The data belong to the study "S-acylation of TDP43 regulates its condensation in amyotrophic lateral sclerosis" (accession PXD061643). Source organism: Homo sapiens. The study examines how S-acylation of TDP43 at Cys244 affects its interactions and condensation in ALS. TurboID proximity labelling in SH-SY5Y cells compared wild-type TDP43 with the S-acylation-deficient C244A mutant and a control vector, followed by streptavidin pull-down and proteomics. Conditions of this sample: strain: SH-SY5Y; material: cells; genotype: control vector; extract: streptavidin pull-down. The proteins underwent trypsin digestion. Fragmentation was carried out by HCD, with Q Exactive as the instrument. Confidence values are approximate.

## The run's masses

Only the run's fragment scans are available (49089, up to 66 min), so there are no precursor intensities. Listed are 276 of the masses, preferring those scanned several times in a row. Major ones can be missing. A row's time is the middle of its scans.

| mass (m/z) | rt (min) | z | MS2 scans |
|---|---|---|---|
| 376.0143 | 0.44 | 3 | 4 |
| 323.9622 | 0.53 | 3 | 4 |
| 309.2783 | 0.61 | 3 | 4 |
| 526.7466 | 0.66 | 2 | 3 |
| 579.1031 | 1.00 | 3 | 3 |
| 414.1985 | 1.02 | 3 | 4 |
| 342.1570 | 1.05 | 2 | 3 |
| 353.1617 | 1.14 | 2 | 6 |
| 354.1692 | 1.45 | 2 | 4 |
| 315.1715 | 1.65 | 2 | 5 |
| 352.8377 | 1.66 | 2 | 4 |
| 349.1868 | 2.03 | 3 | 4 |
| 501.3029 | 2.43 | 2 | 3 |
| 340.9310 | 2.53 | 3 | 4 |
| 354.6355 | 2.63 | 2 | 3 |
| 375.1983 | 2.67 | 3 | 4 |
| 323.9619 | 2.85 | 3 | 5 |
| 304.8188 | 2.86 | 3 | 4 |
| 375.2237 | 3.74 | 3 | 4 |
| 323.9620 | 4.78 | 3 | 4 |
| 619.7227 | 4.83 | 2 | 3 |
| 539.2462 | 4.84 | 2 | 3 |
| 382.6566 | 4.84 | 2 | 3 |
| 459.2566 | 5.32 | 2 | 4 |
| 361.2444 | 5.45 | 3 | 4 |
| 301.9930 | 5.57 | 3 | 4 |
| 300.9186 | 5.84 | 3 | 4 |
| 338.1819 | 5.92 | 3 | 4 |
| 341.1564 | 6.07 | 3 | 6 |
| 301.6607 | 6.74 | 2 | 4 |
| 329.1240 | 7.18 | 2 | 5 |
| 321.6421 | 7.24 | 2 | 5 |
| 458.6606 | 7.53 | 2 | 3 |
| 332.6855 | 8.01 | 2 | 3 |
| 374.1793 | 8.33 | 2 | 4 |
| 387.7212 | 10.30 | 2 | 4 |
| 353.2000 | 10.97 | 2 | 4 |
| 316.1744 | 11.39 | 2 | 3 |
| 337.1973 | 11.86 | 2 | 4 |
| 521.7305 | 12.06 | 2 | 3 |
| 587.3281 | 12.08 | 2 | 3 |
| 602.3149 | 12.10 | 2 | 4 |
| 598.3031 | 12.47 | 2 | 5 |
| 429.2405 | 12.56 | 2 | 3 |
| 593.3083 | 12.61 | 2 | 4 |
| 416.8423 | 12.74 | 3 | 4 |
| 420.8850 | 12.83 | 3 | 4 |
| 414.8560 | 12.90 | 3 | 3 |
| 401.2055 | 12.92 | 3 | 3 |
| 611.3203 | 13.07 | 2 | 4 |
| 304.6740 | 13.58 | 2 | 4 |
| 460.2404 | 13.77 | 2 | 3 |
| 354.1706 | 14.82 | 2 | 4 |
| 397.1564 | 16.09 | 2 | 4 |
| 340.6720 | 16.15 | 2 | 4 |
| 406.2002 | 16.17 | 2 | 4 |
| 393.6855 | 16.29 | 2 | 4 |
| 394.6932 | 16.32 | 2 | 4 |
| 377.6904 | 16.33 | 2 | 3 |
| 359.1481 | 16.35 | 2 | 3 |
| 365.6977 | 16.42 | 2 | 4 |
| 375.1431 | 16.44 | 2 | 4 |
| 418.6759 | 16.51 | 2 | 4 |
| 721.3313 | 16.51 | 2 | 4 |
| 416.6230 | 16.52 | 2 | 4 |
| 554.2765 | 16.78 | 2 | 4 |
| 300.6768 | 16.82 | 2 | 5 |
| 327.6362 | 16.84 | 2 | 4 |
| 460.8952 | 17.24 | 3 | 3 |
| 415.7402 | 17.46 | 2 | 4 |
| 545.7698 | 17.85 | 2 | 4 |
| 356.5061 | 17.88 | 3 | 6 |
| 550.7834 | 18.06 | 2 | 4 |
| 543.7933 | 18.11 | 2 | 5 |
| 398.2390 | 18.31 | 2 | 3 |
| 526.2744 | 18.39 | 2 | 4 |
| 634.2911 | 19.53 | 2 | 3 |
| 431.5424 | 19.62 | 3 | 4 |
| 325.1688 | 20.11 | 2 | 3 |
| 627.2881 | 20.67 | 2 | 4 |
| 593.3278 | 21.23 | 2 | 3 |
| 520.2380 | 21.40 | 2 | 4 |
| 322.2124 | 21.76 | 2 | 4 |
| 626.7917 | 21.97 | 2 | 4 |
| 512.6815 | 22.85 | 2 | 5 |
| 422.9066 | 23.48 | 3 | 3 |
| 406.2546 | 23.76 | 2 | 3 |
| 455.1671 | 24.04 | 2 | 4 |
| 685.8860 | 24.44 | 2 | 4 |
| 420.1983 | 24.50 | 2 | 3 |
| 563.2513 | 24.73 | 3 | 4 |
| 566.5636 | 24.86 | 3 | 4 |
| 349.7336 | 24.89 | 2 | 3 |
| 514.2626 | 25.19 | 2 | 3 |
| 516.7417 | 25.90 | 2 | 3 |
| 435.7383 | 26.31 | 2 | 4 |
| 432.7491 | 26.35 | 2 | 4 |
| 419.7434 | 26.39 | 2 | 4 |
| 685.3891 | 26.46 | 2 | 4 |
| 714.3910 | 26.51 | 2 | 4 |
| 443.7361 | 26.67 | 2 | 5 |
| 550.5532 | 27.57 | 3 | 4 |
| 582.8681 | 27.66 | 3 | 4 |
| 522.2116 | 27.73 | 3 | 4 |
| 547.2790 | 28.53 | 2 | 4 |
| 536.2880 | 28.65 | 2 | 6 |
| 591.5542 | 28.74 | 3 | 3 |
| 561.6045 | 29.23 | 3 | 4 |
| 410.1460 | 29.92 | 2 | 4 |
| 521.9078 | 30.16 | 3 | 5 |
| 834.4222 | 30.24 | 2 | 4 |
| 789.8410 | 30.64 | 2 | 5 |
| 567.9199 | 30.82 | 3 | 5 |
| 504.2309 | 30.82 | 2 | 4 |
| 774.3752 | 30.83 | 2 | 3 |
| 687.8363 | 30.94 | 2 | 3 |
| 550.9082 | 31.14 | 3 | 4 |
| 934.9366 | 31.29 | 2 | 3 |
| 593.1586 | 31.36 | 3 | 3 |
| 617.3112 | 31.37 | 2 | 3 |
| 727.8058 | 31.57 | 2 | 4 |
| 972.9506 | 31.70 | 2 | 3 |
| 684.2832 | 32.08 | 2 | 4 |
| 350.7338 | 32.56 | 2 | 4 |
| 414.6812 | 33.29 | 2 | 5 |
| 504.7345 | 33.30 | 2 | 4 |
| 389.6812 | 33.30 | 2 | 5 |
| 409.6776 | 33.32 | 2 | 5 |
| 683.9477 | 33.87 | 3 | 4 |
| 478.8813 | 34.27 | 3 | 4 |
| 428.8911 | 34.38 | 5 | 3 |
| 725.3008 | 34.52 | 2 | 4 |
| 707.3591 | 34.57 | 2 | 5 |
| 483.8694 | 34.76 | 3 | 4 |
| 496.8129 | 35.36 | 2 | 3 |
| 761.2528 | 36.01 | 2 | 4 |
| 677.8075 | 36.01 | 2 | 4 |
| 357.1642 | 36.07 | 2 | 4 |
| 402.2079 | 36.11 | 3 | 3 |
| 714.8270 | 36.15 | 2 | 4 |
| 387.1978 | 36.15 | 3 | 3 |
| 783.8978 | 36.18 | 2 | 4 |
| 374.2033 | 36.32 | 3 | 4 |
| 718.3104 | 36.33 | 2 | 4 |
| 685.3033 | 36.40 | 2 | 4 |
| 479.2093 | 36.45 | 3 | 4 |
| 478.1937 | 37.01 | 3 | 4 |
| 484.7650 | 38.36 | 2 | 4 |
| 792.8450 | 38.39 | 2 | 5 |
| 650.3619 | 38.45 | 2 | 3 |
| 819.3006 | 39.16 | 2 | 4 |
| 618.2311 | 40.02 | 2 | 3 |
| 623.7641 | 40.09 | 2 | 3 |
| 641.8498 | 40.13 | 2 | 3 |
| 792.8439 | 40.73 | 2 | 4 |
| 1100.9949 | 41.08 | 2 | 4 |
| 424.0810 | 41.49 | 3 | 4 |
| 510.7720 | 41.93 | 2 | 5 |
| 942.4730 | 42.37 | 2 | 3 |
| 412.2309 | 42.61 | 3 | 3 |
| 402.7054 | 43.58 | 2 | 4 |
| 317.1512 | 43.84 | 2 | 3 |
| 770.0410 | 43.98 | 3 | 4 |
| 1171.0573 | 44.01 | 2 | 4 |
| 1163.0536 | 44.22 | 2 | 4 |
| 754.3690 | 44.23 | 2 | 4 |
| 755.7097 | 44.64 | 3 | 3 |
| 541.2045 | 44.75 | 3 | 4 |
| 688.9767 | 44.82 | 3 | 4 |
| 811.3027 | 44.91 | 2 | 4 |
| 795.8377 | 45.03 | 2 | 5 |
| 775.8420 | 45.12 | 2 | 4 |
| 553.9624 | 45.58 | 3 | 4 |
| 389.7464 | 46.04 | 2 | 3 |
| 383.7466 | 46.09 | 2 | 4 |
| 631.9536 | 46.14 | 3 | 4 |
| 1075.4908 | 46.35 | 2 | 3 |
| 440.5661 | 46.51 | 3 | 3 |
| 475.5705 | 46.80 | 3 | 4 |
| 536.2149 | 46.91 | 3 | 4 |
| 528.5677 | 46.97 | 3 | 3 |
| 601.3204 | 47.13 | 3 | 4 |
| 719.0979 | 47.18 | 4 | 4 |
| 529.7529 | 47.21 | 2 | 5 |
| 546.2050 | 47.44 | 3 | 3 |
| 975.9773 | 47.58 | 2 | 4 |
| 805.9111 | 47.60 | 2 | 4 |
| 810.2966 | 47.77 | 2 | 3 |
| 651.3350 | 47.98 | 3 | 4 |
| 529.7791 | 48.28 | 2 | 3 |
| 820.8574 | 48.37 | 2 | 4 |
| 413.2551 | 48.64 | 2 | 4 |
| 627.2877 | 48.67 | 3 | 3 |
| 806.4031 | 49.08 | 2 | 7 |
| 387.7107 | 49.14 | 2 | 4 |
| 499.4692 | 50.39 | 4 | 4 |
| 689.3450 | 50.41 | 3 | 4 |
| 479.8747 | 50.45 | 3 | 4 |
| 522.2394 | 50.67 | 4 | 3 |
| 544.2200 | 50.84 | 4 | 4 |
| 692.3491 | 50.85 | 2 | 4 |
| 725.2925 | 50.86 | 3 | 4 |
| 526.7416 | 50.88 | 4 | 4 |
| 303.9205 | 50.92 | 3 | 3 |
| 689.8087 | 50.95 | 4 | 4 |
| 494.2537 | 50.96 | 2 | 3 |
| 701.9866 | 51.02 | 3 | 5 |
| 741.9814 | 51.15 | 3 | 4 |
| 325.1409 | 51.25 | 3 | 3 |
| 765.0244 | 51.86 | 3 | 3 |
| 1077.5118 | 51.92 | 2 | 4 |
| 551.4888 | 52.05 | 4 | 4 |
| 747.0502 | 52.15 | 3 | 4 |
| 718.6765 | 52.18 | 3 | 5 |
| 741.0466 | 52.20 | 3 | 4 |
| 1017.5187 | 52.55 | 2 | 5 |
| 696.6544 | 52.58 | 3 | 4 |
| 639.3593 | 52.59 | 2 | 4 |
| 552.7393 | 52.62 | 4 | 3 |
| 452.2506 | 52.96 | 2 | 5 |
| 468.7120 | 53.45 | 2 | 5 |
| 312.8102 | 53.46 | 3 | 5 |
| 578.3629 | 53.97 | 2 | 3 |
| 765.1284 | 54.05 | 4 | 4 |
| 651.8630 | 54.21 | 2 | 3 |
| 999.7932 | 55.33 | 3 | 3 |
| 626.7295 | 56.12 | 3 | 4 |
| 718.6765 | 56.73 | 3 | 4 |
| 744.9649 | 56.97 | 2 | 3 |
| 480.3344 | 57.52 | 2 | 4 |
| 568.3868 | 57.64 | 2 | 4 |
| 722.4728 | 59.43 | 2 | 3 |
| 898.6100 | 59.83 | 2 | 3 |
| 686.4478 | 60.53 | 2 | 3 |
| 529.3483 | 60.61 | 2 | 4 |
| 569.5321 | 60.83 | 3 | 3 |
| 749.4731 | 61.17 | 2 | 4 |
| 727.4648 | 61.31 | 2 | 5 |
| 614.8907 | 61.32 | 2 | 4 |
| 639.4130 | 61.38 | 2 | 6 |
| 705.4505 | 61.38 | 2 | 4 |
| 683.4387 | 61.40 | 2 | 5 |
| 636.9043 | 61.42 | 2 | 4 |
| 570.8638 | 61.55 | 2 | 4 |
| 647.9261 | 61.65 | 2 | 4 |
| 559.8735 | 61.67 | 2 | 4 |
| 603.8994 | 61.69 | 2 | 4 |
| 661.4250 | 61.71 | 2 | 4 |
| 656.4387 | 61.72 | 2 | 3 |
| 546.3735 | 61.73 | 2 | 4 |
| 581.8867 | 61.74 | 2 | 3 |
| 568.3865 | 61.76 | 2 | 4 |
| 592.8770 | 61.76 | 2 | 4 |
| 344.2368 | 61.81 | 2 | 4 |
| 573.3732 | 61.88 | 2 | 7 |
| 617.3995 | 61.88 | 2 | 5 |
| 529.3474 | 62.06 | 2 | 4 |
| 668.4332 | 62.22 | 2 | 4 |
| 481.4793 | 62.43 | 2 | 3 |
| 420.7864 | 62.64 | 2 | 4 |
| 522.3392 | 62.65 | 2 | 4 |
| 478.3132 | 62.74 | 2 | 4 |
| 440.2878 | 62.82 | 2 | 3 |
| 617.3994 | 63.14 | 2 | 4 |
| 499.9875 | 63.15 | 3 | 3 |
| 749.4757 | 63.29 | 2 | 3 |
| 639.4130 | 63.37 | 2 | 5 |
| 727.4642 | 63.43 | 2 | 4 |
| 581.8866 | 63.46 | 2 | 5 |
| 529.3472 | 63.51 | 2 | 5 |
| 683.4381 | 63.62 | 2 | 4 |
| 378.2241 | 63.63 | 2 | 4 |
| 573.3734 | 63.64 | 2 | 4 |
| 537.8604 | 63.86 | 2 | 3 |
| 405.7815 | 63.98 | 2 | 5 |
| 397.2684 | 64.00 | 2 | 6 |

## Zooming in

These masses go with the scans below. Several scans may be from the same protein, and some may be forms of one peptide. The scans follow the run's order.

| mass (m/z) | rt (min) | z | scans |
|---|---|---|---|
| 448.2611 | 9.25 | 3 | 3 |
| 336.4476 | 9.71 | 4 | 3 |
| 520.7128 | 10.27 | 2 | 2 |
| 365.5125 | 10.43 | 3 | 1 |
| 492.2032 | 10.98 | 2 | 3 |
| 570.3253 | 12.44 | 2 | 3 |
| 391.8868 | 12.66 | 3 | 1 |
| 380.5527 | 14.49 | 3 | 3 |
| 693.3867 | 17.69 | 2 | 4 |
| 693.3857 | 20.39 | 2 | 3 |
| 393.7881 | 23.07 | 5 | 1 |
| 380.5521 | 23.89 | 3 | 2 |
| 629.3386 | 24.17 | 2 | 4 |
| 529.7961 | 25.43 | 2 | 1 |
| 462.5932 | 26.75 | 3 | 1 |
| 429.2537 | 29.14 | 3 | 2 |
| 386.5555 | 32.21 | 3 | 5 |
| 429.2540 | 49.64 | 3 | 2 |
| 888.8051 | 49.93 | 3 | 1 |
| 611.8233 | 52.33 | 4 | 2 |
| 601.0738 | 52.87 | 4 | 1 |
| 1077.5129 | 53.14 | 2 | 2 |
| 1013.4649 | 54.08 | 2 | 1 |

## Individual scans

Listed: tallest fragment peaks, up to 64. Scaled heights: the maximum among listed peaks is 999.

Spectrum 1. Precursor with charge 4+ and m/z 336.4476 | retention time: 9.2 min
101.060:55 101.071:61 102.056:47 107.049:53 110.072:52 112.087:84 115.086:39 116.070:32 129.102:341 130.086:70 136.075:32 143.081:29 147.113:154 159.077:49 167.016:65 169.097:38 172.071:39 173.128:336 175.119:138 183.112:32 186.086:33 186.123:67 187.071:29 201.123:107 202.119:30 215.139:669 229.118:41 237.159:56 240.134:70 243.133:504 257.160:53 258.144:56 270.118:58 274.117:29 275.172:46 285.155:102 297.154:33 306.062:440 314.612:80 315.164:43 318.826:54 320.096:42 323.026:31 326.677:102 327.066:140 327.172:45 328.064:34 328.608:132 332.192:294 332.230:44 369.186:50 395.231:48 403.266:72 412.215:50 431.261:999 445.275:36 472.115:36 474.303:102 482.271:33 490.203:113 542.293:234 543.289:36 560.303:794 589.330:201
Peak annotations:
m/z 147.11: y1 +K
m/z 332.23: y2 +K(cam)
m/z 403.27: y3 +A
m/z 474.30: y4 +A
m/z 589.33: y5 +D
m/z 395.23: y7^2 +SI
m/z 129.10: y1-H2O
m/z 130.09: y1-NH3
m/z 332.19: prec-NH3^4
Plausible peptides: {"VKPSAASIDAAK(cam)K": 0.40}

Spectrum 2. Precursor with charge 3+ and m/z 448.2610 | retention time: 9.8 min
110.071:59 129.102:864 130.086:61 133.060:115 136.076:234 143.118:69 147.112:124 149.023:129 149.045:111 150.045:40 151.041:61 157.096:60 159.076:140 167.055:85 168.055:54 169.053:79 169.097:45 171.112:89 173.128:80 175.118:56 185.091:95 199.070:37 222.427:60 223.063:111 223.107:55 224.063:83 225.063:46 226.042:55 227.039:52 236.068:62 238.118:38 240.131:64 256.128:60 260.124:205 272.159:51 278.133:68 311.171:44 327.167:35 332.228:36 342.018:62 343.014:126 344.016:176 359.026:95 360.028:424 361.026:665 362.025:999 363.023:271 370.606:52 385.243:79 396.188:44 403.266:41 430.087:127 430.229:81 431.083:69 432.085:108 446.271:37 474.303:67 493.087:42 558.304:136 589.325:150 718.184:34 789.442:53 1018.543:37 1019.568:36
Peak annotations:
m/z 147.11: y1 +K
m/z 332.23: y2 +K(cam)
m/z 403.27: y3 +A
m/z 474.30: y4 +A
m/z 589.33: y5 +D
m/z 789.44: y7 +SI
m/z 1018.54: y10 +SAA
m/z 558.30: y11^2 +P
m/z 129.10: y1-H2O
m/z 130.09: y1-NH3
Plausible peptides: {"VKPSAASIDAAK(cam)K": 0.40}

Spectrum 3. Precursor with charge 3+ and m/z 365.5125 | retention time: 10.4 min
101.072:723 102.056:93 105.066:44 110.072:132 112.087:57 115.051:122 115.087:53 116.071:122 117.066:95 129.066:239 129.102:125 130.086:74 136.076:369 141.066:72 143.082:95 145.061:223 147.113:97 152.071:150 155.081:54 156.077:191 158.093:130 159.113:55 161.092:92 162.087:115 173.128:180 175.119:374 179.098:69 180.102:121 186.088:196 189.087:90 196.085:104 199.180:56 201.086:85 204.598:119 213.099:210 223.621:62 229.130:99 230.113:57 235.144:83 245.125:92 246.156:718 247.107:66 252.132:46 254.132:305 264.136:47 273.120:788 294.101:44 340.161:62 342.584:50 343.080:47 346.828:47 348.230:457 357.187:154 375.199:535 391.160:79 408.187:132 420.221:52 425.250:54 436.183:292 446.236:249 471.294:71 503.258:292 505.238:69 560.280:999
Peak annotations:
m/z 175.12: y1 +R
m/z 246.16: y2 +A
m/z 375.20: y3 +E
m/z 446.24: y4 +A
m/z 223.62: y4^2
m/z 503.26: y5 +G
m/z 252.13: y5^2
m/z 560.28: y6 +G
m/z 145.06: b2 +SG
m/z 273.12: b3 +Q
m/z 436.18: b4 +Y
m/z 158.09: y1-NH3
m/z 229.13: y2-NH3
m/z 357.19: y3-H2O
m/z 179.10: y3-H2O^2
m/z 117.07: a2
m/z 245.13: a3
m/z 408.19: a4
m/z 115.05: internal GG
m/z 129.07: internal GA
m/z 186.09: internal GQ
m/z 201.09: internal AE
m/z 101.07: imm(Q)
m/z 102.06: imm(E)
m/z 112.09: imm(R-NH3)
m/z 136.08: imm(Y)
Plausible peptides: {"SGQYVGGAEAR": 0.99}

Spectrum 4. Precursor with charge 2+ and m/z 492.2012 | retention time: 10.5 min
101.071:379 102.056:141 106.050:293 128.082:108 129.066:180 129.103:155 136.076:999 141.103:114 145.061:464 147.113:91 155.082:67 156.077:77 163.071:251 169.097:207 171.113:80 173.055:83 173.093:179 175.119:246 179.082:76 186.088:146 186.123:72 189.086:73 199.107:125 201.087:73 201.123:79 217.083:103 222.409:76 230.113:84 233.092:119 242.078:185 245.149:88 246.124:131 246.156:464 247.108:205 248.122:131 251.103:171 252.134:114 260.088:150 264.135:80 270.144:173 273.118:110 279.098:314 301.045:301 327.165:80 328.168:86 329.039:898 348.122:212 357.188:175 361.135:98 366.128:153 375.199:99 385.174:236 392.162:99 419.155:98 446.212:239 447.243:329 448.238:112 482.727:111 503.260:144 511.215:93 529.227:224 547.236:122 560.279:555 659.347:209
Peak annotations:
m/z 106.05: y1 +S
m/z 163.07: y2 +G
m/z 547.24: y6
m/z 279.10: b2 +YD
m/z 366.13: b3 +S
m/z 145.06: y2-H2O
m/z 260.09: y3-H2O
m/z 361.14: y4-H2O
m/z 529.23: y6-H2O
m/z 348.12: b3-H2O
m/z 419.16: b4-H2O
m/z 251.10: a2
m/z 252.13: internal PAT-H2O
m/z 270.14: internal PAT
m/z 327.17: internal SAPA
m/z 385.17: internal PATD
m/z 136.08: imm(Y)
Plausible peptides: {"YDSAPATDGS": 0.99}

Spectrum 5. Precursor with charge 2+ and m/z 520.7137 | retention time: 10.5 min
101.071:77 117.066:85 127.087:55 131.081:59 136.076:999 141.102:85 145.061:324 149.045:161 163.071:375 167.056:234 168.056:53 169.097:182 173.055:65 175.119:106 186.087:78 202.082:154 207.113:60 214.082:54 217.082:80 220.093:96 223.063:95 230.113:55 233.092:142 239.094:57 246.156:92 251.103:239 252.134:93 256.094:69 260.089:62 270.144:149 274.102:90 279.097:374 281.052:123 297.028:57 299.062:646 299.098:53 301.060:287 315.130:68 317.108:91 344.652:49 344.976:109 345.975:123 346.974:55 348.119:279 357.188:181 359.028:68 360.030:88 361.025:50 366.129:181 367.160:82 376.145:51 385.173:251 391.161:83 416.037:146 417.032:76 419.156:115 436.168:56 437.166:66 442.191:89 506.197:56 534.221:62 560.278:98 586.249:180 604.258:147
Against scan 4, the neutral mass is about 57.03 Da heavier. Recurring here: scan 4's b2 and b3. Moved by the same mass: scan 4's y1 to 163.07 (y2 here), y2 to 220.09 (y3 here), y6 to 604.26 (y7 here).
Peak annotations:
m/z 163.07: y2 +SG
m/z 220.09: y3 +G
m/z 436.17: y5 +TD
m/z 604.26: y7 +PA
m/z 279.10: b2 +YD
m/z 366.13: b3 +S
m/z 437.17: b4 +A
m/z 534.22: b5 +P
m/z 145.06: y2-H2O
m/z 202.08: y3-H2O
m/z 317.11: y4-H2O
m/z 586.25: y7-H2O
m/z 348.12: b3-H2O
m/z 419.16: b4-H2O
m/z 251.10: a2
m/z 141.10: internal AP-CO
m/z 169.10: internal AP
m/z 173.06: internal DG
m/z 217.08: internal TD
m/z 252.13: internal PAT-H2O
m/z 256.09: internal DSA-H2O
m/z 260.09: internal DGS
m/z 270.14: internal PAT
m/z 274.10: internal DSA
m/z 385.17: internal PATD
m/z 442.19: internal PATDG
m/z 136.08: imm(Y)
Plausible peptides: {"YDSAPATDGSG": 0.99}

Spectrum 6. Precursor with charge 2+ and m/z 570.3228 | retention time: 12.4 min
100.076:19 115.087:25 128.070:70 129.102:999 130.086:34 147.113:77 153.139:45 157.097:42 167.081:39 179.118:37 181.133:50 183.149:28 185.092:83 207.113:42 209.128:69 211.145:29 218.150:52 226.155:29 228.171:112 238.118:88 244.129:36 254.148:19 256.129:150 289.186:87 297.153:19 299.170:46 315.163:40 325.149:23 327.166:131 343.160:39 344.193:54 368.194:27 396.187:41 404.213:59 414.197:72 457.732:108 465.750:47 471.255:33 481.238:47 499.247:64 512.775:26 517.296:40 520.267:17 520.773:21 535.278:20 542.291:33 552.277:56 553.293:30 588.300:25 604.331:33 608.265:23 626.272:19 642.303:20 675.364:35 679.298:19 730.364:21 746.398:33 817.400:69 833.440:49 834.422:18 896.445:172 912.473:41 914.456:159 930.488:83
Peak annotations: nothing assigned
Plausible peptides: no peptide assigned

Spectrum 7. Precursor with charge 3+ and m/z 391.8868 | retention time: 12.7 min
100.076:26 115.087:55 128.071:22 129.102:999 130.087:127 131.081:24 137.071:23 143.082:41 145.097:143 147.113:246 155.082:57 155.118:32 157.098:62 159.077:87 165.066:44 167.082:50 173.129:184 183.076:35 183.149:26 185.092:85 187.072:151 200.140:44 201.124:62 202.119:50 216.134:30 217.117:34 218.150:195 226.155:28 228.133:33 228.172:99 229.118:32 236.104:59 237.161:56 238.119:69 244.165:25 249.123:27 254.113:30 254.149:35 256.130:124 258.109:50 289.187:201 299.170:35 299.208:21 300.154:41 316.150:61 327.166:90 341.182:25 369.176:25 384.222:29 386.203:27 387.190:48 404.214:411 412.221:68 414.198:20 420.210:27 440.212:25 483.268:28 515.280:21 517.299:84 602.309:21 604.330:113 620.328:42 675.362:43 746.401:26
Peak annotations:
m/z 147.11: y1 +K
m/z 218.15: y2 +A
m/z 289.19: y3 +A
m/z 145.10: y3^2
m/z 404.21: y4 +D
m/z 517.30: y5 +I
m/z 604.33: y6 +S
m/z 675.36: y7 +A
m/z 746.40: y8 +A
m/z 228.17: b2 +VK
m/z 129.10: y1-H2O
m/z 130.09: y1-NH3
m/z 200.14: y2-H2O
m/z 201.12: y2-NH3
m/z 386.20: y4-H2O
m/z 387.19: y4-NH3
m/z 258.11: internal DAA
m/z 300.15: internal IDA
m/z 316.15: internal SID
Plausible peptides: {"VKP(ox)SAASIDAAK": 0.60}

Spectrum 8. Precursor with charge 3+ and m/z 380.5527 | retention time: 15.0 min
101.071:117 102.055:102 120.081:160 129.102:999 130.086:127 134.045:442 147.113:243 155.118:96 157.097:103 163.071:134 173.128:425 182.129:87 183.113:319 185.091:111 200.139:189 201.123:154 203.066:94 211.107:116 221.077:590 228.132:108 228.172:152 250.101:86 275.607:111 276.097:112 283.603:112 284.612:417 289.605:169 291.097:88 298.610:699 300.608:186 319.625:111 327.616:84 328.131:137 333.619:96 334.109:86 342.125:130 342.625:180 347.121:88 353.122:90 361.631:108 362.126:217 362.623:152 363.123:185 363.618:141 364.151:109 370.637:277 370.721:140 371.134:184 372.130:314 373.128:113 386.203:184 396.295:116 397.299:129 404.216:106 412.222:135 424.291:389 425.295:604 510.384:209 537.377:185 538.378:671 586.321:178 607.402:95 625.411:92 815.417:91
Peak annotations:
m/z 147.11: y1 +K
m/z 386.20: y4 +D(-h2o)AA
m/z 586.32: y6 +SI
m/z 815.42: y9 +SAA
m/z 228.17: b2 +VK
m/z 129.10: y1-H2O
m/z 130.09: y1-NH3
m/z 200.14: y2-H2O
m/z 201.12: y2-NH3
m/z 185.09: y4-NH3^2
Plausible peptides: {"VKPSAASID(-h2o)AAK": 0.15, "VKPSAAS(-h2o)IDAAK": 0.15}
The doubt is over which residue is modified.

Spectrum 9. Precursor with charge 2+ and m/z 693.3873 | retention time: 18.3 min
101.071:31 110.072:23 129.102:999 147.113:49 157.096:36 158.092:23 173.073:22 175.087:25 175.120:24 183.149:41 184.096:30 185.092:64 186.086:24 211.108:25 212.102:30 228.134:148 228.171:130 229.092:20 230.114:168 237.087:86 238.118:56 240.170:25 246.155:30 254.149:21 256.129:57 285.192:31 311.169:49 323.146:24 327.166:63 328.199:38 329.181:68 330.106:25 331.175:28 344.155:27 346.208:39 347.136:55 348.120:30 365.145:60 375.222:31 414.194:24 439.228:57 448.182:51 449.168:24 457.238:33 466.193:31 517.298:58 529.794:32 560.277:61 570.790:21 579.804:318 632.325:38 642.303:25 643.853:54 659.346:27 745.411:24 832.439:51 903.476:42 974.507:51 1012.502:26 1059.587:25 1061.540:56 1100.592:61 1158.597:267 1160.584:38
Peak annotations:
m/z 147.11: y1 +K
m/z 375.22: y2 +K(succ)
m/z 517.30: y4 +AA
m/z 632.33: y5 +D
m/z 745.41: y6 +I
m/z 832.44: y7 +S
m/z 903.48: y8 +A
m/z 974.51: y9 +A
m/z 1061.54: y10 +S
m/z 1158.60: y11 +P
m/z 579.80: y11^2
m/z 643.85: y12^2 +K
m/z 228.17: b2 +VK
m/z 129.10: y1-H2O
m/z 570.79: y11-H2O^2
m/z 212.10: internal SAA-H2O
m/z 230.11: internal SAA
m/z 238.12: internal PSA-H2O
m/z 256.13: internal PSA
m/z 327.17: internal PSAA
Plausible peptides: {"VKPSAASIDAAK(succ)K": 0.90}

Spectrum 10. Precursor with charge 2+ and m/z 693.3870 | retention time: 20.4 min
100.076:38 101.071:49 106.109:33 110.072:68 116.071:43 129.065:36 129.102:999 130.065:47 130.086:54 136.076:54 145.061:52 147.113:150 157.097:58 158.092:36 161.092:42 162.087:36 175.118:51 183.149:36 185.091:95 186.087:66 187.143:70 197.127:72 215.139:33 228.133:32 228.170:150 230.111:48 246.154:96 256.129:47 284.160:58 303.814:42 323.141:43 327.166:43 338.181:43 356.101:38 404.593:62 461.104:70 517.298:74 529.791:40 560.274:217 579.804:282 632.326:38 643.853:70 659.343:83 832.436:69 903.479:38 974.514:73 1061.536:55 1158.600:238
The same precursor as scan 9, but 2 min later. The peaks in common include scan 9's y5, y7, y8, y9, y10, y11, y11^2 and y12^2.
Peak annotations:
m/z 147.11: y1 +K
m/z 517.30: y4 +AAK(succ)
m/z 632.33: y5 +D
m/z 832.44: y7 +SI
m/z 903.48: y8 +A
m/z 974.51: y9 +A
m/z 1061.54: y10 +S
m/z 1158.60: y11 +P
m/z 579.80: y11^2
m/z 643.85: y12^2 +K
m/z 228.17: b2 +VK
m/z 129.10: y1-H2O
m/z 130.09: y1-NH3
m/z 256.13: internal PSA
m/z 327.17: internal PSAA
Plausible peptides: {"VKPSAASIDAAK(succ)K": 0.70}

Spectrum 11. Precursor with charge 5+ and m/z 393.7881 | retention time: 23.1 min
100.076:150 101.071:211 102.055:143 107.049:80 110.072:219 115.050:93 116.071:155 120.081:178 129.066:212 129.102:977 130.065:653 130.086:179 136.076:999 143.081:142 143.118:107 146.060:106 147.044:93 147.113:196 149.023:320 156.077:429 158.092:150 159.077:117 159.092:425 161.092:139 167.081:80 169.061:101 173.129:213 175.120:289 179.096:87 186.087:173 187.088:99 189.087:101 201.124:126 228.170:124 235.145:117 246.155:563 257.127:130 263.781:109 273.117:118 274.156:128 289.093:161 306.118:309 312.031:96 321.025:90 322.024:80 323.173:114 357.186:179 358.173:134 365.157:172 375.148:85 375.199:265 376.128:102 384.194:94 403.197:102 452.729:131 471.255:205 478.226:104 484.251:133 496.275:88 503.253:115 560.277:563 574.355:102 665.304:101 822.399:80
Peak annotations:
m/z 175.12: y1 +R
m/z 246.16: y2 +A
m/z 375.20: y3 +E
m/z 503.25: y5 +GA
m/z 560.28: y6 +G
m/z 822.40: y8 +YV
m/z 186.09: b2 +NA
m/z 357.19: y3-H2O
m/z 358.17: y3-NH3
m/z 179.10: y3-H2O^2
m/z 403.20: y8-NH3^2
m/z 169.06: b2-NH3
m/z 306.12: b3-NH3
m/z 665.30: b7-H2O
m/z 158.09: a2
m/z 273.12: internal SGQ
m/z 101.07: imm(Q)
m/z 102.06: imm(E)
m/z 110.07: imm(H)
m/z 136.08: imm(Y)
m/z 159.09: imm(W)
Plausible peptides: {"NAHSATTWSGQYVGGAEAR as its M+2 isotope": 0.90}

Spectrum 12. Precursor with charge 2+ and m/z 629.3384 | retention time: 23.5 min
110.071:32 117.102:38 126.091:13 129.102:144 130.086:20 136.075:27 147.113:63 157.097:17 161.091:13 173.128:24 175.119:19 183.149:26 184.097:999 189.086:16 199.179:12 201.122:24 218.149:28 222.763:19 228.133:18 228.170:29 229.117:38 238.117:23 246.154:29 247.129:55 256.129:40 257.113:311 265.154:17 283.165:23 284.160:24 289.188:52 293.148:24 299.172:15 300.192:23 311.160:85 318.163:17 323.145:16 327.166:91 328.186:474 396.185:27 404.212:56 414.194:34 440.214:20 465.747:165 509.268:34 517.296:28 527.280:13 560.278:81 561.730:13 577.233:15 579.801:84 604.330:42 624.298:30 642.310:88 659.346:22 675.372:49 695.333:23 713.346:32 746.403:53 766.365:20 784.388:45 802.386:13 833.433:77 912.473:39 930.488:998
Peak annotations:
m/z 147.11: y1 +K
m/z 218.15: y2 +A
m/z 289.19: y3 +A
m/z 404.21: y4 +D
m/z 517.30: y5 +I
m/z 604.33: y6 +S
m/z 675.37: y7 +A
m/z 746.40: y8 +A
m/z 833.43: y9 +S
m/z 930.49: y10 +P
m/z 465.75: y10^2
m/z 579.80: y11^2 +K(succ)
m/z 328.19: b2 +VK(succ)
m/z 129.10: y1-H2O
m/z 130.09: y1-NH3
m/z 201.12: y2-NH3
m/z 912.47: y10-H2O
m/z 311.16: b2-NH3
m/z 300.19: a2
m/z 229.12: internal ID
m/z 238.12: internal PSA-H2O
m/z 256.13: internal PSA
m/z 327.17: internal PSAA
m/z 414.19: internal PSAAS
m/z 527.28: internal PSAASI
Plausible peptides: {"VK(succ)PSAASIDAAK": 0.90}

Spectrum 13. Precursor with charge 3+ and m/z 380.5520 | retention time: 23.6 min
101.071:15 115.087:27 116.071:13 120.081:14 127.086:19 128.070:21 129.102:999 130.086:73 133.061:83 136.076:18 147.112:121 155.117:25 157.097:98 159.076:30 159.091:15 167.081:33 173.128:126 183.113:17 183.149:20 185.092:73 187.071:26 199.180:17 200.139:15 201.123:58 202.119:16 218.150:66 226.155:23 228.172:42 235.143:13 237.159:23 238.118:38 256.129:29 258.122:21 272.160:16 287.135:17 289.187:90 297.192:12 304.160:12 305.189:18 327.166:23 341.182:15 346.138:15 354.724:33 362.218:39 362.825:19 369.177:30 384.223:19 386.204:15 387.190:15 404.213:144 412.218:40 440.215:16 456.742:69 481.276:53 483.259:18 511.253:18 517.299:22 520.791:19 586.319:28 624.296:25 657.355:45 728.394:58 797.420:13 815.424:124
Relative to scan 12, the neutral mass is about 118.03 Da lighter. Recurring here: that scan's y1, y2, y3, y4 and y5. Shifted by that mass, divided by the ion's charge: that scan's y11^2 to 520.79.
Peak annotations:
m/z 147.11: y1 +K
m/z 218.15: y2 +A
m/z 289.19: y3 +A
m/z 404.21: y4 +D
m/z 517.30: y5 +I
m/z 586.32: y6 +S(-h2o)
m/z 657.36: y7 +A
m/z 728.39: y8 +A
m/z 815.42: y9 +S
m/z 456.74: y10^2 +P
m/z 520.79: y11^2 +K
m/z 228.17: b2 +VK
m/z 129.10: y1-H2O
m/z 130.09: y1-NH3
m/z 200.14: y2-H2O
m/z 201.12: y2-NH3
m/z 272.16: y3-NH3
m/z 386.20: y4-H2O
m/z 387.19: y4-NH3
m/z 797.42: y9-H2O
m/z 238.12: internal PSA-H2O
m/z 256.13: internal PSA
m/z 327.17: internal PSAA
m/z 369.18: internal AS(-h2o)ID
m/z 384.22: internal KPSA
Plausible peptides: {"VKPSAAS(-h2o)IDAAK": 0.85, "VKPSAASID(-h2o)AAK": 0.05}
The doubt is over which residue is modified.

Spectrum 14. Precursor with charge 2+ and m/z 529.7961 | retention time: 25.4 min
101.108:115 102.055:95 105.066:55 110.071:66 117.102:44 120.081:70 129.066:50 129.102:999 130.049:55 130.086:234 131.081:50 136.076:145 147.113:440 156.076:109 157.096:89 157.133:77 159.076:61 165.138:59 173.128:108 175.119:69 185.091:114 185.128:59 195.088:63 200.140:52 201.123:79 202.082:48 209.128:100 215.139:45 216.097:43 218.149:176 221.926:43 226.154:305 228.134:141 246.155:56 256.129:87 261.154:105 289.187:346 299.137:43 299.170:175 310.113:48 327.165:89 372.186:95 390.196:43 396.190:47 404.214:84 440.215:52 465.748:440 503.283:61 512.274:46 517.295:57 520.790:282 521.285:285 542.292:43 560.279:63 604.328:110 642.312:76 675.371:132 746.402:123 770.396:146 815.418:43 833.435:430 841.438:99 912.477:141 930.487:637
Compared with scan 13, this peptide measures about 81.06 Da lighter. Shared peaks include that scan's y1, y2, y3, y4 and y5.
Peak annotations:
m/z 147.11: y1 +K
m/z 218.15: y2 +A
m/z 289.19: y3 +A
m/z 404.21: y4 +D
m/z 517.30: y5 +I
m/z 604.33: y6 +S
m/z 675.37: y7 +A
m/z 746.40: y8 +A
m/z 833.44: y9 +S
m/z 930.49: y10 +P
m/z 465.75: y10^2
m/z 226.15: b2 +KP
m/z 228.13: b5^2 +SAA
m/z 542.29: b6 +S
m/z 770.40: b8 +ID
m/z 841.44: b9 +A
m/z 912.48: b10 +A
m/z 129.10: y1-H2O
m/z 130.09: y1-NH3
m/z 200.14: y2-H2O
m/z 201.12: y2-NH3
m/z 815.42: y9-H2O
m/z 209.13: b2-NH3
m/z 101.11: a1
m/z 520.79: prec-H2O^2
m/z 521.29: prec-NH3^2
m/z 131.08: internal SA-CO
m/z 157.10: internal PS-CO
m/z 159.08: internal SA
m/z 185.09: internal PS
m/z 256.13: internal PSA
m/z 327.17: internal PSAA
Plausible peptides: {"KPSAASIDAAK": 0.99}

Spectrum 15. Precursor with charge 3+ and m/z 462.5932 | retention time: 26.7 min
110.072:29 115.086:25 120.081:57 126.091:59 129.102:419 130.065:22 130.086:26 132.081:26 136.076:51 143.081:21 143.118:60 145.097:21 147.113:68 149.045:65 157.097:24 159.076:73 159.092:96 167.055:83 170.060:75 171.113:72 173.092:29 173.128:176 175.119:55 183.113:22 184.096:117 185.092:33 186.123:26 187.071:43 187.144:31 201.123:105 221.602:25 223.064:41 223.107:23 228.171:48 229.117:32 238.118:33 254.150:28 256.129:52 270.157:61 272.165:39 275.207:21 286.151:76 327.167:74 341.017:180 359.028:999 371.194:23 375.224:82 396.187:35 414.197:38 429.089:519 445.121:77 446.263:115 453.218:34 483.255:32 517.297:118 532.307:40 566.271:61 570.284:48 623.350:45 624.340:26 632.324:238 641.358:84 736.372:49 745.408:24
Same neutral mass as scan 9, in a different charge state, but 8 min later. The peaks in common include scan 9's b2, y1, y2, y4, y5 and y6.
Peak annotations:
m/z 147.11: y1 +K
m/z 375.22: y2 +K(succ)
m/z 446.26: y3 +A
m/z 517.30: y4 +A
m/z 632.32: y5 +D
m/z 745.41: y6 +I
m/z 228.17: b2 +VK
m/z 641.36: b7
m/z 129.10: y1-H2O
m/z 130.09: y1-NH3
m/z 623.35: b7-H2O
m/z 624.34: b7-NH3
Plausible peptides: {"VKPSAASIDAAK(succ)K": 0.90}

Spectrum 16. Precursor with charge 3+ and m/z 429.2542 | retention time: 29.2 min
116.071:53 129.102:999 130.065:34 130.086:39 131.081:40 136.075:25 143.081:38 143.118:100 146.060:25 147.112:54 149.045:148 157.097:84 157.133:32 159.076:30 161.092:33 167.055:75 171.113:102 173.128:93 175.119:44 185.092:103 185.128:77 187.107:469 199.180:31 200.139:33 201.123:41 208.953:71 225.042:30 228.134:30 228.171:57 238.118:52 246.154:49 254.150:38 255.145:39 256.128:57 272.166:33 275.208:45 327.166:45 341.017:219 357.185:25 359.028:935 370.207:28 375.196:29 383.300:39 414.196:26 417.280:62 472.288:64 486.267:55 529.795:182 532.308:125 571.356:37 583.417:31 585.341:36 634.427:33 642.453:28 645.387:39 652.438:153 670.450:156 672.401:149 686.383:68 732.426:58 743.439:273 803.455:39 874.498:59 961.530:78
Compared with scan 15, this peptide measures about 100.02 Da lighter. Shared peaks include that scan's b2 and y1. Moved by the same mass: scan 15's y2 to 275.21, y4 to 417.28, y5 to 532.31, y6 to 645.39.
Peak annotations:
m/z 147.11: y1 +K
m/z 275.21: y2 +K
m/z 417.28: y4 +AA
m/z 532.31: y5 +D
m/z 645.39: y6 +I
m/z 732.43: y7 +S
m/z 803.46: y8 +A
m/z 874.50: y9 +A
m/z 961.53: y10 +S
m/z 529.80: y11^2 +P
m/z 228.17: b2 +VK
m/z 129.10: y1-H2O
m/z 130.09: y1-NH3
Plausible peptides: {"VKPSAASIDAAKK": 0.90}

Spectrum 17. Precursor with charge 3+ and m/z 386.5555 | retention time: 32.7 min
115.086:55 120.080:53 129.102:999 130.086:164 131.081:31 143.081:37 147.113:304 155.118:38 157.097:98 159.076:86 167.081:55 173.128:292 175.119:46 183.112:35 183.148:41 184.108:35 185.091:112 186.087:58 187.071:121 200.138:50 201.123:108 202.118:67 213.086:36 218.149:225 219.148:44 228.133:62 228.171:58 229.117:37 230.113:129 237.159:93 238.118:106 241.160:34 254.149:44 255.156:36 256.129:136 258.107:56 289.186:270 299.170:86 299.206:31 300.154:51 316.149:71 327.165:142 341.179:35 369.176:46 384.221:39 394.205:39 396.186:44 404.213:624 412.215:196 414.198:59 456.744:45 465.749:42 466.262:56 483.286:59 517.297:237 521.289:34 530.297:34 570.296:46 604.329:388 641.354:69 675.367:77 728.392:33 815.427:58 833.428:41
Relative to scan 13, the neutral mass is about 18.01 Da heavier. Recurring here: that scan's b2, y1, y2, y3, y4 and y5. Moved by the same mass, divided by the ion's charge: scan 13's y6 to 604.33, y7 to 675.37, y9 to 833.43, y10^2 to 465.75.
Peak annotations:
m/z 147.11: y1 +K
m/z 218.15: y2 +A
m/z 289.19: y3 +A
m/z 404.21: y4 +D
m/z 517.30: y5 +I
m/z 604.33: y6 +S
m/z 675.37: y7 +A
m/z 833.43: y9 +SA
m/z 465.75: y10^2 +P
m/z 228.17: b2 +VK
m/z 641.35: b7
m/z 129.10: y1-H2O
m/z 130.09: y1-NH3
m/z 200.14: y2-H2O
m/z 201.12: y2-NH3
m/z 728.39: y8-H2O
m/z 815.43: y9-H2O
m/z 456.74: y10-H2O^2
m/z 466.26: b5-NH3
m/z 115.09: internal AA-CO
m/z 131.08: internal SA-CO
m/z 143.08: internal AA
m/z 157.10: internal PS-CO
m/z 159.08: internal SA
m/z 167.08: internal PS-H2O
m/z 185.09: internal PS
m/z 187.07: internal DA
m/z 229.12: internal ID
m/z 230.11: internal SAA
m/z 238.12: internal PSA-H2O
m/z 256.13: internal PSA
m/z 258.11: internal DAA
m/z 300.15: internal IDA
m/z 316.15: internal SID
m/z 327.17: internal PSAA
m/z 384.22: internal KPSA
m/z 414.20: internal PSAAS
Plausible peptides: {"VKPSAASIDAAK": 0.99}

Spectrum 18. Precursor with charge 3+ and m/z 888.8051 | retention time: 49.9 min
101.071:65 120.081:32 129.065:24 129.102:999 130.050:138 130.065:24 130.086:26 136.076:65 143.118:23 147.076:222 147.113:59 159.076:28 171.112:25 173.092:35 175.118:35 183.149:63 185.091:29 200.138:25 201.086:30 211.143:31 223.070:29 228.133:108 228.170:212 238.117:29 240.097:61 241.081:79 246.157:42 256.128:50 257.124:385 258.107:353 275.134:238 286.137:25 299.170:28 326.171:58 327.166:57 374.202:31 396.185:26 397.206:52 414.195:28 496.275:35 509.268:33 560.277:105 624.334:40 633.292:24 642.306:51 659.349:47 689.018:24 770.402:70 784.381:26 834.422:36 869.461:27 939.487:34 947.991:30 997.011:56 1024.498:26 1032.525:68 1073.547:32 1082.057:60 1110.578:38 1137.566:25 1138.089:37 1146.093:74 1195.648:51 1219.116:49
Peak annotations:
m/z 147.08: y1 +Q
m/z 275.13: y2 +Q
m/z 374.20: y3 +V
m/z 770.40: y7
m/z 1219.12: y25^2
m/z 228.17: b2 +VK
m/z 869.46: b9
m/z 947.99: b20^2
m/z 1110.58: b23^2 +PLD
m/z 1146.09: b24^2 +A
m/z 1195.65: b25^2 +V
m/z 129.07: y1-H2O
m/z 130.05: y1-NH3
m/z 257.12: y2-H2O
m/z 258.11: y2-NH3
m/z 211.14: b2-NH3
m/z 624.33: b7-NH3
m/z 939.49: b20-NH3^2
m/z 228.13: internal AGV
m/z 238.12: internal PSA-H2O
m/z 256.13: internal PSA
m/z 286.14: internal DAV
m/z 299.17: internal AVQ
m/z 326.17: internal PLD
m/z 327.17: internal PSAA
m/z 397.21: internal PLDA
m/z 414.20: internal DAVQ
m/z 496.28: internal PLDAV
m/z 101.07: imm(Q)
Plausible peptides: {"VKPSAASIDAAKKAGVNN(deam)GNPLDAVQQ": 0.65, "VKPSAASIDAAKKAGVN(deam)NGNPLDAVQQ": 0.10, "VKPSAASIDAAKKAGVNNGN(deam)PLDAVQQ": 0.10}
The doubt is over which residue is modified.

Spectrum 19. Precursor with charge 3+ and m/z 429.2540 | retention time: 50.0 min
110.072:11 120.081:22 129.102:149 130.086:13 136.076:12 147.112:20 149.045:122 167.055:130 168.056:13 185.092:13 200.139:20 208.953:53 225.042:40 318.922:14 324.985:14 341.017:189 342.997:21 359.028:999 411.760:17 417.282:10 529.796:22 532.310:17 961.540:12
The same precursor as scan 16, but 21 min later. The peaks in common include that scan's y1, y4, y5, y10 and y11^2.
Peak annotations:
m/z 147.11: y1 +K
m/z 417.28: y4 +AAK
m/z 532.31: y5 +D
m/z 961.54: y10
m/z 529.80: y11^2 +P
m/z 129.10: y1-H2O
m/z 130.09: y1-NH3
Plausible peptides: {"VKPSAASIDAAKK": 0.90}

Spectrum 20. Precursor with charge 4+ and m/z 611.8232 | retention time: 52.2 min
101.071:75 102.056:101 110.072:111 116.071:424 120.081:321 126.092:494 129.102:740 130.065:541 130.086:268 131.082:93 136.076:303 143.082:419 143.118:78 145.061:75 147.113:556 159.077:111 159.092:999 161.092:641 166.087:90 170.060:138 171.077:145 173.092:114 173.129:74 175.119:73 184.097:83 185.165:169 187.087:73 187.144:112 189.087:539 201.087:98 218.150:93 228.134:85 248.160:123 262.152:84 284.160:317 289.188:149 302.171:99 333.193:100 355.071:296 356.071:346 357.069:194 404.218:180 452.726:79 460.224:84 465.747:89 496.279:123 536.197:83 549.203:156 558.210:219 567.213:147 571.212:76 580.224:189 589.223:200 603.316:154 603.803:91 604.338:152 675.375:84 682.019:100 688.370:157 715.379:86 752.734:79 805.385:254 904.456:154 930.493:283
Peak annotations:
m/z 147.11: y1 +K
m/z 218.15: y2 +A
m/z 289.19: y3 +A
m/z 404.22: y4 +D
m/z 604.34: y6 +SI
m/z 675.38: y7 +A
m/z 930.49: y10 +PSA
m/z 465.75: y10^2
m/z 496.28: y14^3
m/z 682.02: y19^3
m/z 752.73: y21^3 +LV
m/z 189.09: b2 +ST
m/z 302.17: b3 +L
m/z 129.10: y1-H2O
m/z 130.09: y1-NH3
m/z 171.08: b2-H2O
m/z 284.16: b3-H2O
m/z 161.09: a2
m/z 110.07: imm(H)
m/z 120.08: imm(F)
Plausible peptides: {"STLVGHDTFTK(succ)VKPSAASIDAAK": 0.45, "STLVGHDTFTKVK(succ)PSAASIDAAK": 0.35}
The doubt is over which residue is modified.

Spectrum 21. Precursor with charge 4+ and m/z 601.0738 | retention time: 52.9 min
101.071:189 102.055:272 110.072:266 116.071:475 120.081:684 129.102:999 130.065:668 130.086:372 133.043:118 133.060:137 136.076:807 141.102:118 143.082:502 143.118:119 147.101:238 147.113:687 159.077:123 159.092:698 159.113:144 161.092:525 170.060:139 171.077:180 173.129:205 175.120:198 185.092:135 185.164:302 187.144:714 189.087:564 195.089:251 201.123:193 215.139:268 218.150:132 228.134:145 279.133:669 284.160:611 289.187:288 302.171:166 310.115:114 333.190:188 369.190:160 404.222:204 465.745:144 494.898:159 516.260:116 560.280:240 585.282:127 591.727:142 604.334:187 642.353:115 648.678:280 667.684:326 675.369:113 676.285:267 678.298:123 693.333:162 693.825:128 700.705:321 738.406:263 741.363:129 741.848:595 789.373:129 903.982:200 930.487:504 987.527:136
Peak annotations:
m/z 147.11: y1 +K
m/z 218.15: y2 +A
m/z 289.19: y3 +A
m/z 604.33: y6 +SID
m/z 675.37: y7 +A
m/z 930.49: y10 +PSA
m/z 465.75: y10^2
m/z 903.98: y17^2
m/z 648.68: y18^3 +H
m/z 667.68: y19^3 +G
m/z 700.71: y20^3 +V
m/z 738.41: y21^3 +L
m/z 189.09: b2 +ST
m/z 302.17: b3 +L
m/z 129.10: y1-H2O
m/z 130.09: y1-NH3
m/z 201.12: y2-NH3
m/z 171.08: b2-H2O
m/z 284.16: b3-H2O
m/z 161.09: a2
m/z 310.12: internal GHD
m/z 110.07: imm(H)
m/z 120.08: imm(F)
Plausible peptides: {"STLVGHDTFTK(cam)VKPSAASIDAAK": 0.25, "STLVGHDTFTKVK(cam)PSAASIDAAK": 0.25, "STLVGHD(cam)TFTKVKPSAASIDAAK": 0.10, "STLVGH(cam)DTFTKVKPSAASIDAAK": 0.05}
The doubt is over which residue is modified.

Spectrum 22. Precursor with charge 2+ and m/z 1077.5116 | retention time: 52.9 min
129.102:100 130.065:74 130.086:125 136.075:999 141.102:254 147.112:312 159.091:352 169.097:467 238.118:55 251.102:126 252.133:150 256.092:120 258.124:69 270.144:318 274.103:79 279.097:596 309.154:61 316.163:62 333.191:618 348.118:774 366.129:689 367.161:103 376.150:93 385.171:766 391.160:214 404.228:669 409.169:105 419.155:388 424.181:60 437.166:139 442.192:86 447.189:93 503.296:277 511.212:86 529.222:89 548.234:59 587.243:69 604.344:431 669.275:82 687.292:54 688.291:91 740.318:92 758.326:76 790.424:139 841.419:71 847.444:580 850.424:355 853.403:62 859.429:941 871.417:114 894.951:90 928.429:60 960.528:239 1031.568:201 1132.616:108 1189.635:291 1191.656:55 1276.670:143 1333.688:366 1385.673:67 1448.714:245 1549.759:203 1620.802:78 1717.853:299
Compared with scan 5, the neutral mass is about 1113.60 Da heavier. The peaks in common include scan 5's b2, b3 and b4. Shifted by that mass: scan 5's y2 to 1276.67 (y12 here), y3 to 1333.69 (y13 here), y5 to 1549.76 (y15 here), y7 to 1717.85 (y17 here).
Peak annotations:
m/z 147.11: y1 +K
m/z 333.19: y2 +W
m/z 404.23: y3 +A
m/z 503.30: y4 +V
m/z 604.34: y5 +T
m/z 790.42: y6 +W
m/z 847.44: y7 +G
m/z 960.53: y8 +L
m/z 1031.57: y9 +A
m/z 1132.62: y10 +T
m/z 1189.64: y11 +G
m/z 1276.67: y12 +S
m/z 1333.69: y13 +G
m/z 1448.71: y14 +D
m/z 1549.76: y15 +T
m/z 1620.80: y16 +A
m/z 1717.85: y17 +P
m/z 859.43: y17^2
m/z 894.95: y18^2 +A
m/z 279.10: b2 +YD
m/z 366.13: b3 +S
m/z 437.17: b4 +A
m/z 129.10: y1-H2O
m/z 130.09: y1-NH3
m/z 316.16: y2-NH3
m/z 850.42: y17-H2O^2
m/z 348.12: b3-H2O
m/z 419.16: b4-H2O
m/z 587.24: b6-H2O
m/z 688.29: b7-H2O
m/z 251.10: a2
m/z 409.17: a4
m/z 141.10: internal AP-CO
m/z 169.10: internal AP
m/z 252.13: internal PAT-H2O
m/z 256.09: internal DSA-H2O
m/z 258.12: internal AW
m/z 270.14: internal PAT
m/z 274.10: internal DSA
m/z 385.17: internal PATD
m/z 442.19: internal PATDG
m/z 529.22: internal PATDGS
m/z 136.08: imm(Y)
m/z 159.09: imm(W)
Plausible peptides: {"YDSAPATDGSGTALGWTVAWK": 0.99}

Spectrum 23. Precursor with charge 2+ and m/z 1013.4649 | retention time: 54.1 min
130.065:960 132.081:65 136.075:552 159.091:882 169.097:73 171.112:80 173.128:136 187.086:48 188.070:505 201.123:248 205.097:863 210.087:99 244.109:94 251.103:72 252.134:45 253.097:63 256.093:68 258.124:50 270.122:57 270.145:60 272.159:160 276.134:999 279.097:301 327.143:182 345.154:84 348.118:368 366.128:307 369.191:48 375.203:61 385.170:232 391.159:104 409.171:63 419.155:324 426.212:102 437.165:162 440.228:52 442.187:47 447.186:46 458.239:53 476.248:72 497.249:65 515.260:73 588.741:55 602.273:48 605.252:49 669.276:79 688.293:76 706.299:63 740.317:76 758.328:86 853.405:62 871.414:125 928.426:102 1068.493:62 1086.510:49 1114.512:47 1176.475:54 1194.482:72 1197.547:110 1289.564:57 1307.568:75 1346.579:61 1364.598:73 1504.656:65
Relative to scan 22, the neutral mass is about 128.09 Da lighter. Recurring here: that scan's b2, b3 and b4. Moved by the same mass: that scan's y2 to 205.10 (y1 here), y3 to 276.13 (y2 here), y4 to 375.20 (y3 here), y5 to 476.25 (y4 here).
Peak annotations:
m/z 205.10: y1 +W
m/z 276.13: y2 +A
m/z 375.20: y3 +V
m/z 476.25: y4 +T
m/z 279.10: b2 +YD
m/z 366.13: b3 +S
m/z 437.17: b4 +A
m/z 605.25: b6 +PA
m/z 706.30: b7 +T
m/z 1194.48: b13
m/z 1307.57: b14 +L
m/z 1364.60: b15 +G
m/z 187.09: y1-H2O
m/z 258.12: y2-H2O
m/z 458.24: y4-H2O
m/z 348.12: b3-H2O
m/z 419.16: b4-H2O
m/z 688.29: b7-H2O
m/z 1176.48: b13-H2O
m/z 1289.56: b14-H2O
m/z 1346.58: b15-H2O
m/z 251.10: a2
m/z 409.17: a4
m/z 169.10: internal AP
m/z 171.11: internal LG
m/z 173.13: internal TV-CO
m/z 201.12: internal TV
m/z 244.11: internal GW
m/z 252.13: internal PAT-H2O
m/z 270.15: internal PAT
m/z 272.16: internal TVA
m/z 327.14: internal GWT-H2O
m/z 345.15: internal GWT
m/z 385.17: internal PATD
m/z 136.08: imm(Y)
m/z 159.09: imm(W)
Plausible peptides: {"YDSAPATDGSGTALGWTVAW": 0.99}

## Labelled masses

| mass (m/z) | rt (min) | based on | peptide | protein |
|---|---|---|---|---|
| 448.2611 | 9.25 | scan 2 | VKPSAASIDAAK(cam)K (only a guess) | Streptavidin (P22629) of Streptomyces avidinii, a contaminant, if the peptide is right |
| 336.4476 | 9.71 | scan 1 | VKPSAASIDAAK(cam)K (only a guess) | Streptavidin (P22629) of Streptomyces avidinii, a contaminant, if the peptide is right |
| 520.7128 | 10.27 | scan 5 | YDSAPATDGSG | Streptavidin (P22629) of Streptomyces avidinii, a contaminant |
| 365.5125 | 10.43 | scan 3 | SGQYVGGAEAR | Streptavidin (P22629) of Streptomyces avidinii, a contaminant |
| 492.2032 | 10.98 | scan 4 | YDSAPATDGS | Streptavidin (P22629) of Streptomyces avidinii, a contaminant |
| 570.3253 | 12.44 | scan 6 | no label | - |
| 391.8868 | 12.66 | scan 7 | VKP(ox)SAASIDAAK (uncertain) | Streptavidin (P22629) of Streptomyces avidinii, a contaminant, if the peptide is right |
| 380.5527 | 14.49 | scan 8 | VKPSAASID(-h2o)AAK (only a guess) | Streptavidin (P22629) of Streptomyces avidinii, a contaminant, if the peptide is right |
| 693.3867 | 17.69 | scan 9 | VKPSAASIDAAK(succ)K | Streptavidin (P22629) of Streptomyces avidinii, a contaminant |
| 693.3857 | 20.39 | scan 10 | VKPSAASIDAAK(succ)K (uncertain) | Streptavidin (P22629) of Streptomyces avidinii, a contaminant, if the peptide is right |
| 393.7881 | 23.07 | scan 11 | NAHSATTWSGQYVGGAEAR as its M+2 isotope | Streptavidin (P22629) of Streptomyces avidinii, a contaminant |
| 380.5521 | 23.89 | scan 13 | VKPSAAS(-h2o)IDAAK (site uncertain) | Streptavidin (P22629) of Streptomyces avidinii, a contaminant |
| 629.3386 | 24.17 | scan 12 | VK(succ)PSAASIDAAK | Streptavidin (P22629) of Streptomyces avidinii, a contaminant |
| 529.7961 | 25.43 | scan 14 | KPSAASIDAAK | Streptavidin (P22629) of Streptomyces avidinii, a contaminant |
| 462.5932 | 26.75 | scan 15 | VKPSAASIDAAK(succ)K | Streptavidin (P22629) of Streptomyces avidinii, a contaminant |
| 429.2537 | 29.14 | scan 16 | VKPSAASIDAAKK | Streptavidin (P22629) of Streptomyces avidinii, a contaminant |
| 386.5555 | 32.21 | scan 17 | VKPSAASIDAAK | Streptavidin (P22629) of Streptomyces avidinii, a contaminant |
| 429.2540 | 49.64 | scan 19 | VKPSAASIDAAKK | Streptavidin (P22629) of Streptomyces avidinii, a contaminant |
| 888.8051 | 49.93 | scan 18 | VKPSAASIDAAKKAGVNN(deam)GNPLDAVQQ (site uncertain) | Streptavidin (P22629) of Streptomyces avidinii, a contaminant |
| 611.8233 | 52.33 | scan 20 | STLVGHDTFTK(succ)VKPSAASIDAAK (only a guess) | Streptavidin (P22629) of Streptomyces avidinii, a contaminant, if the peptide is right |
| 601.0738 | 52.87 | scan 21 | STLVGHDTFTK(cam)VKPSAASIDAAK (only a guess) | Streptavidin (P22629) of Streptomyces avidinii, a contaminant, if the peptide is right |
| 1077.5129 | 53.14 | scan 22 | YDSAPATDGSGTALGWTVAWK | Streptavidin (P22629) of Streptomyces avidinii, a contaminant |
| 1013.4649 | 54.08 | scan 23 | YDSAPATDGSGTALGWTVAW | Streptavidin (P22629) of Streptomyces avidinii, a contaminant |

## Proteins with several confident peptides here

- Scans 3, 4, 5, 9, 11, 12, 13, 14, 15, 16, 17, 18, 19, 22 and 23: 10 peptides of Streptavidin (P22629, Streptomyces avidinii), a common contaminant. These scans cover residues 84-104, 109-127 and 157-183 of its 183 residues. Scans 1, 2, 7, 8, 10, 20 and 21 may belong here too.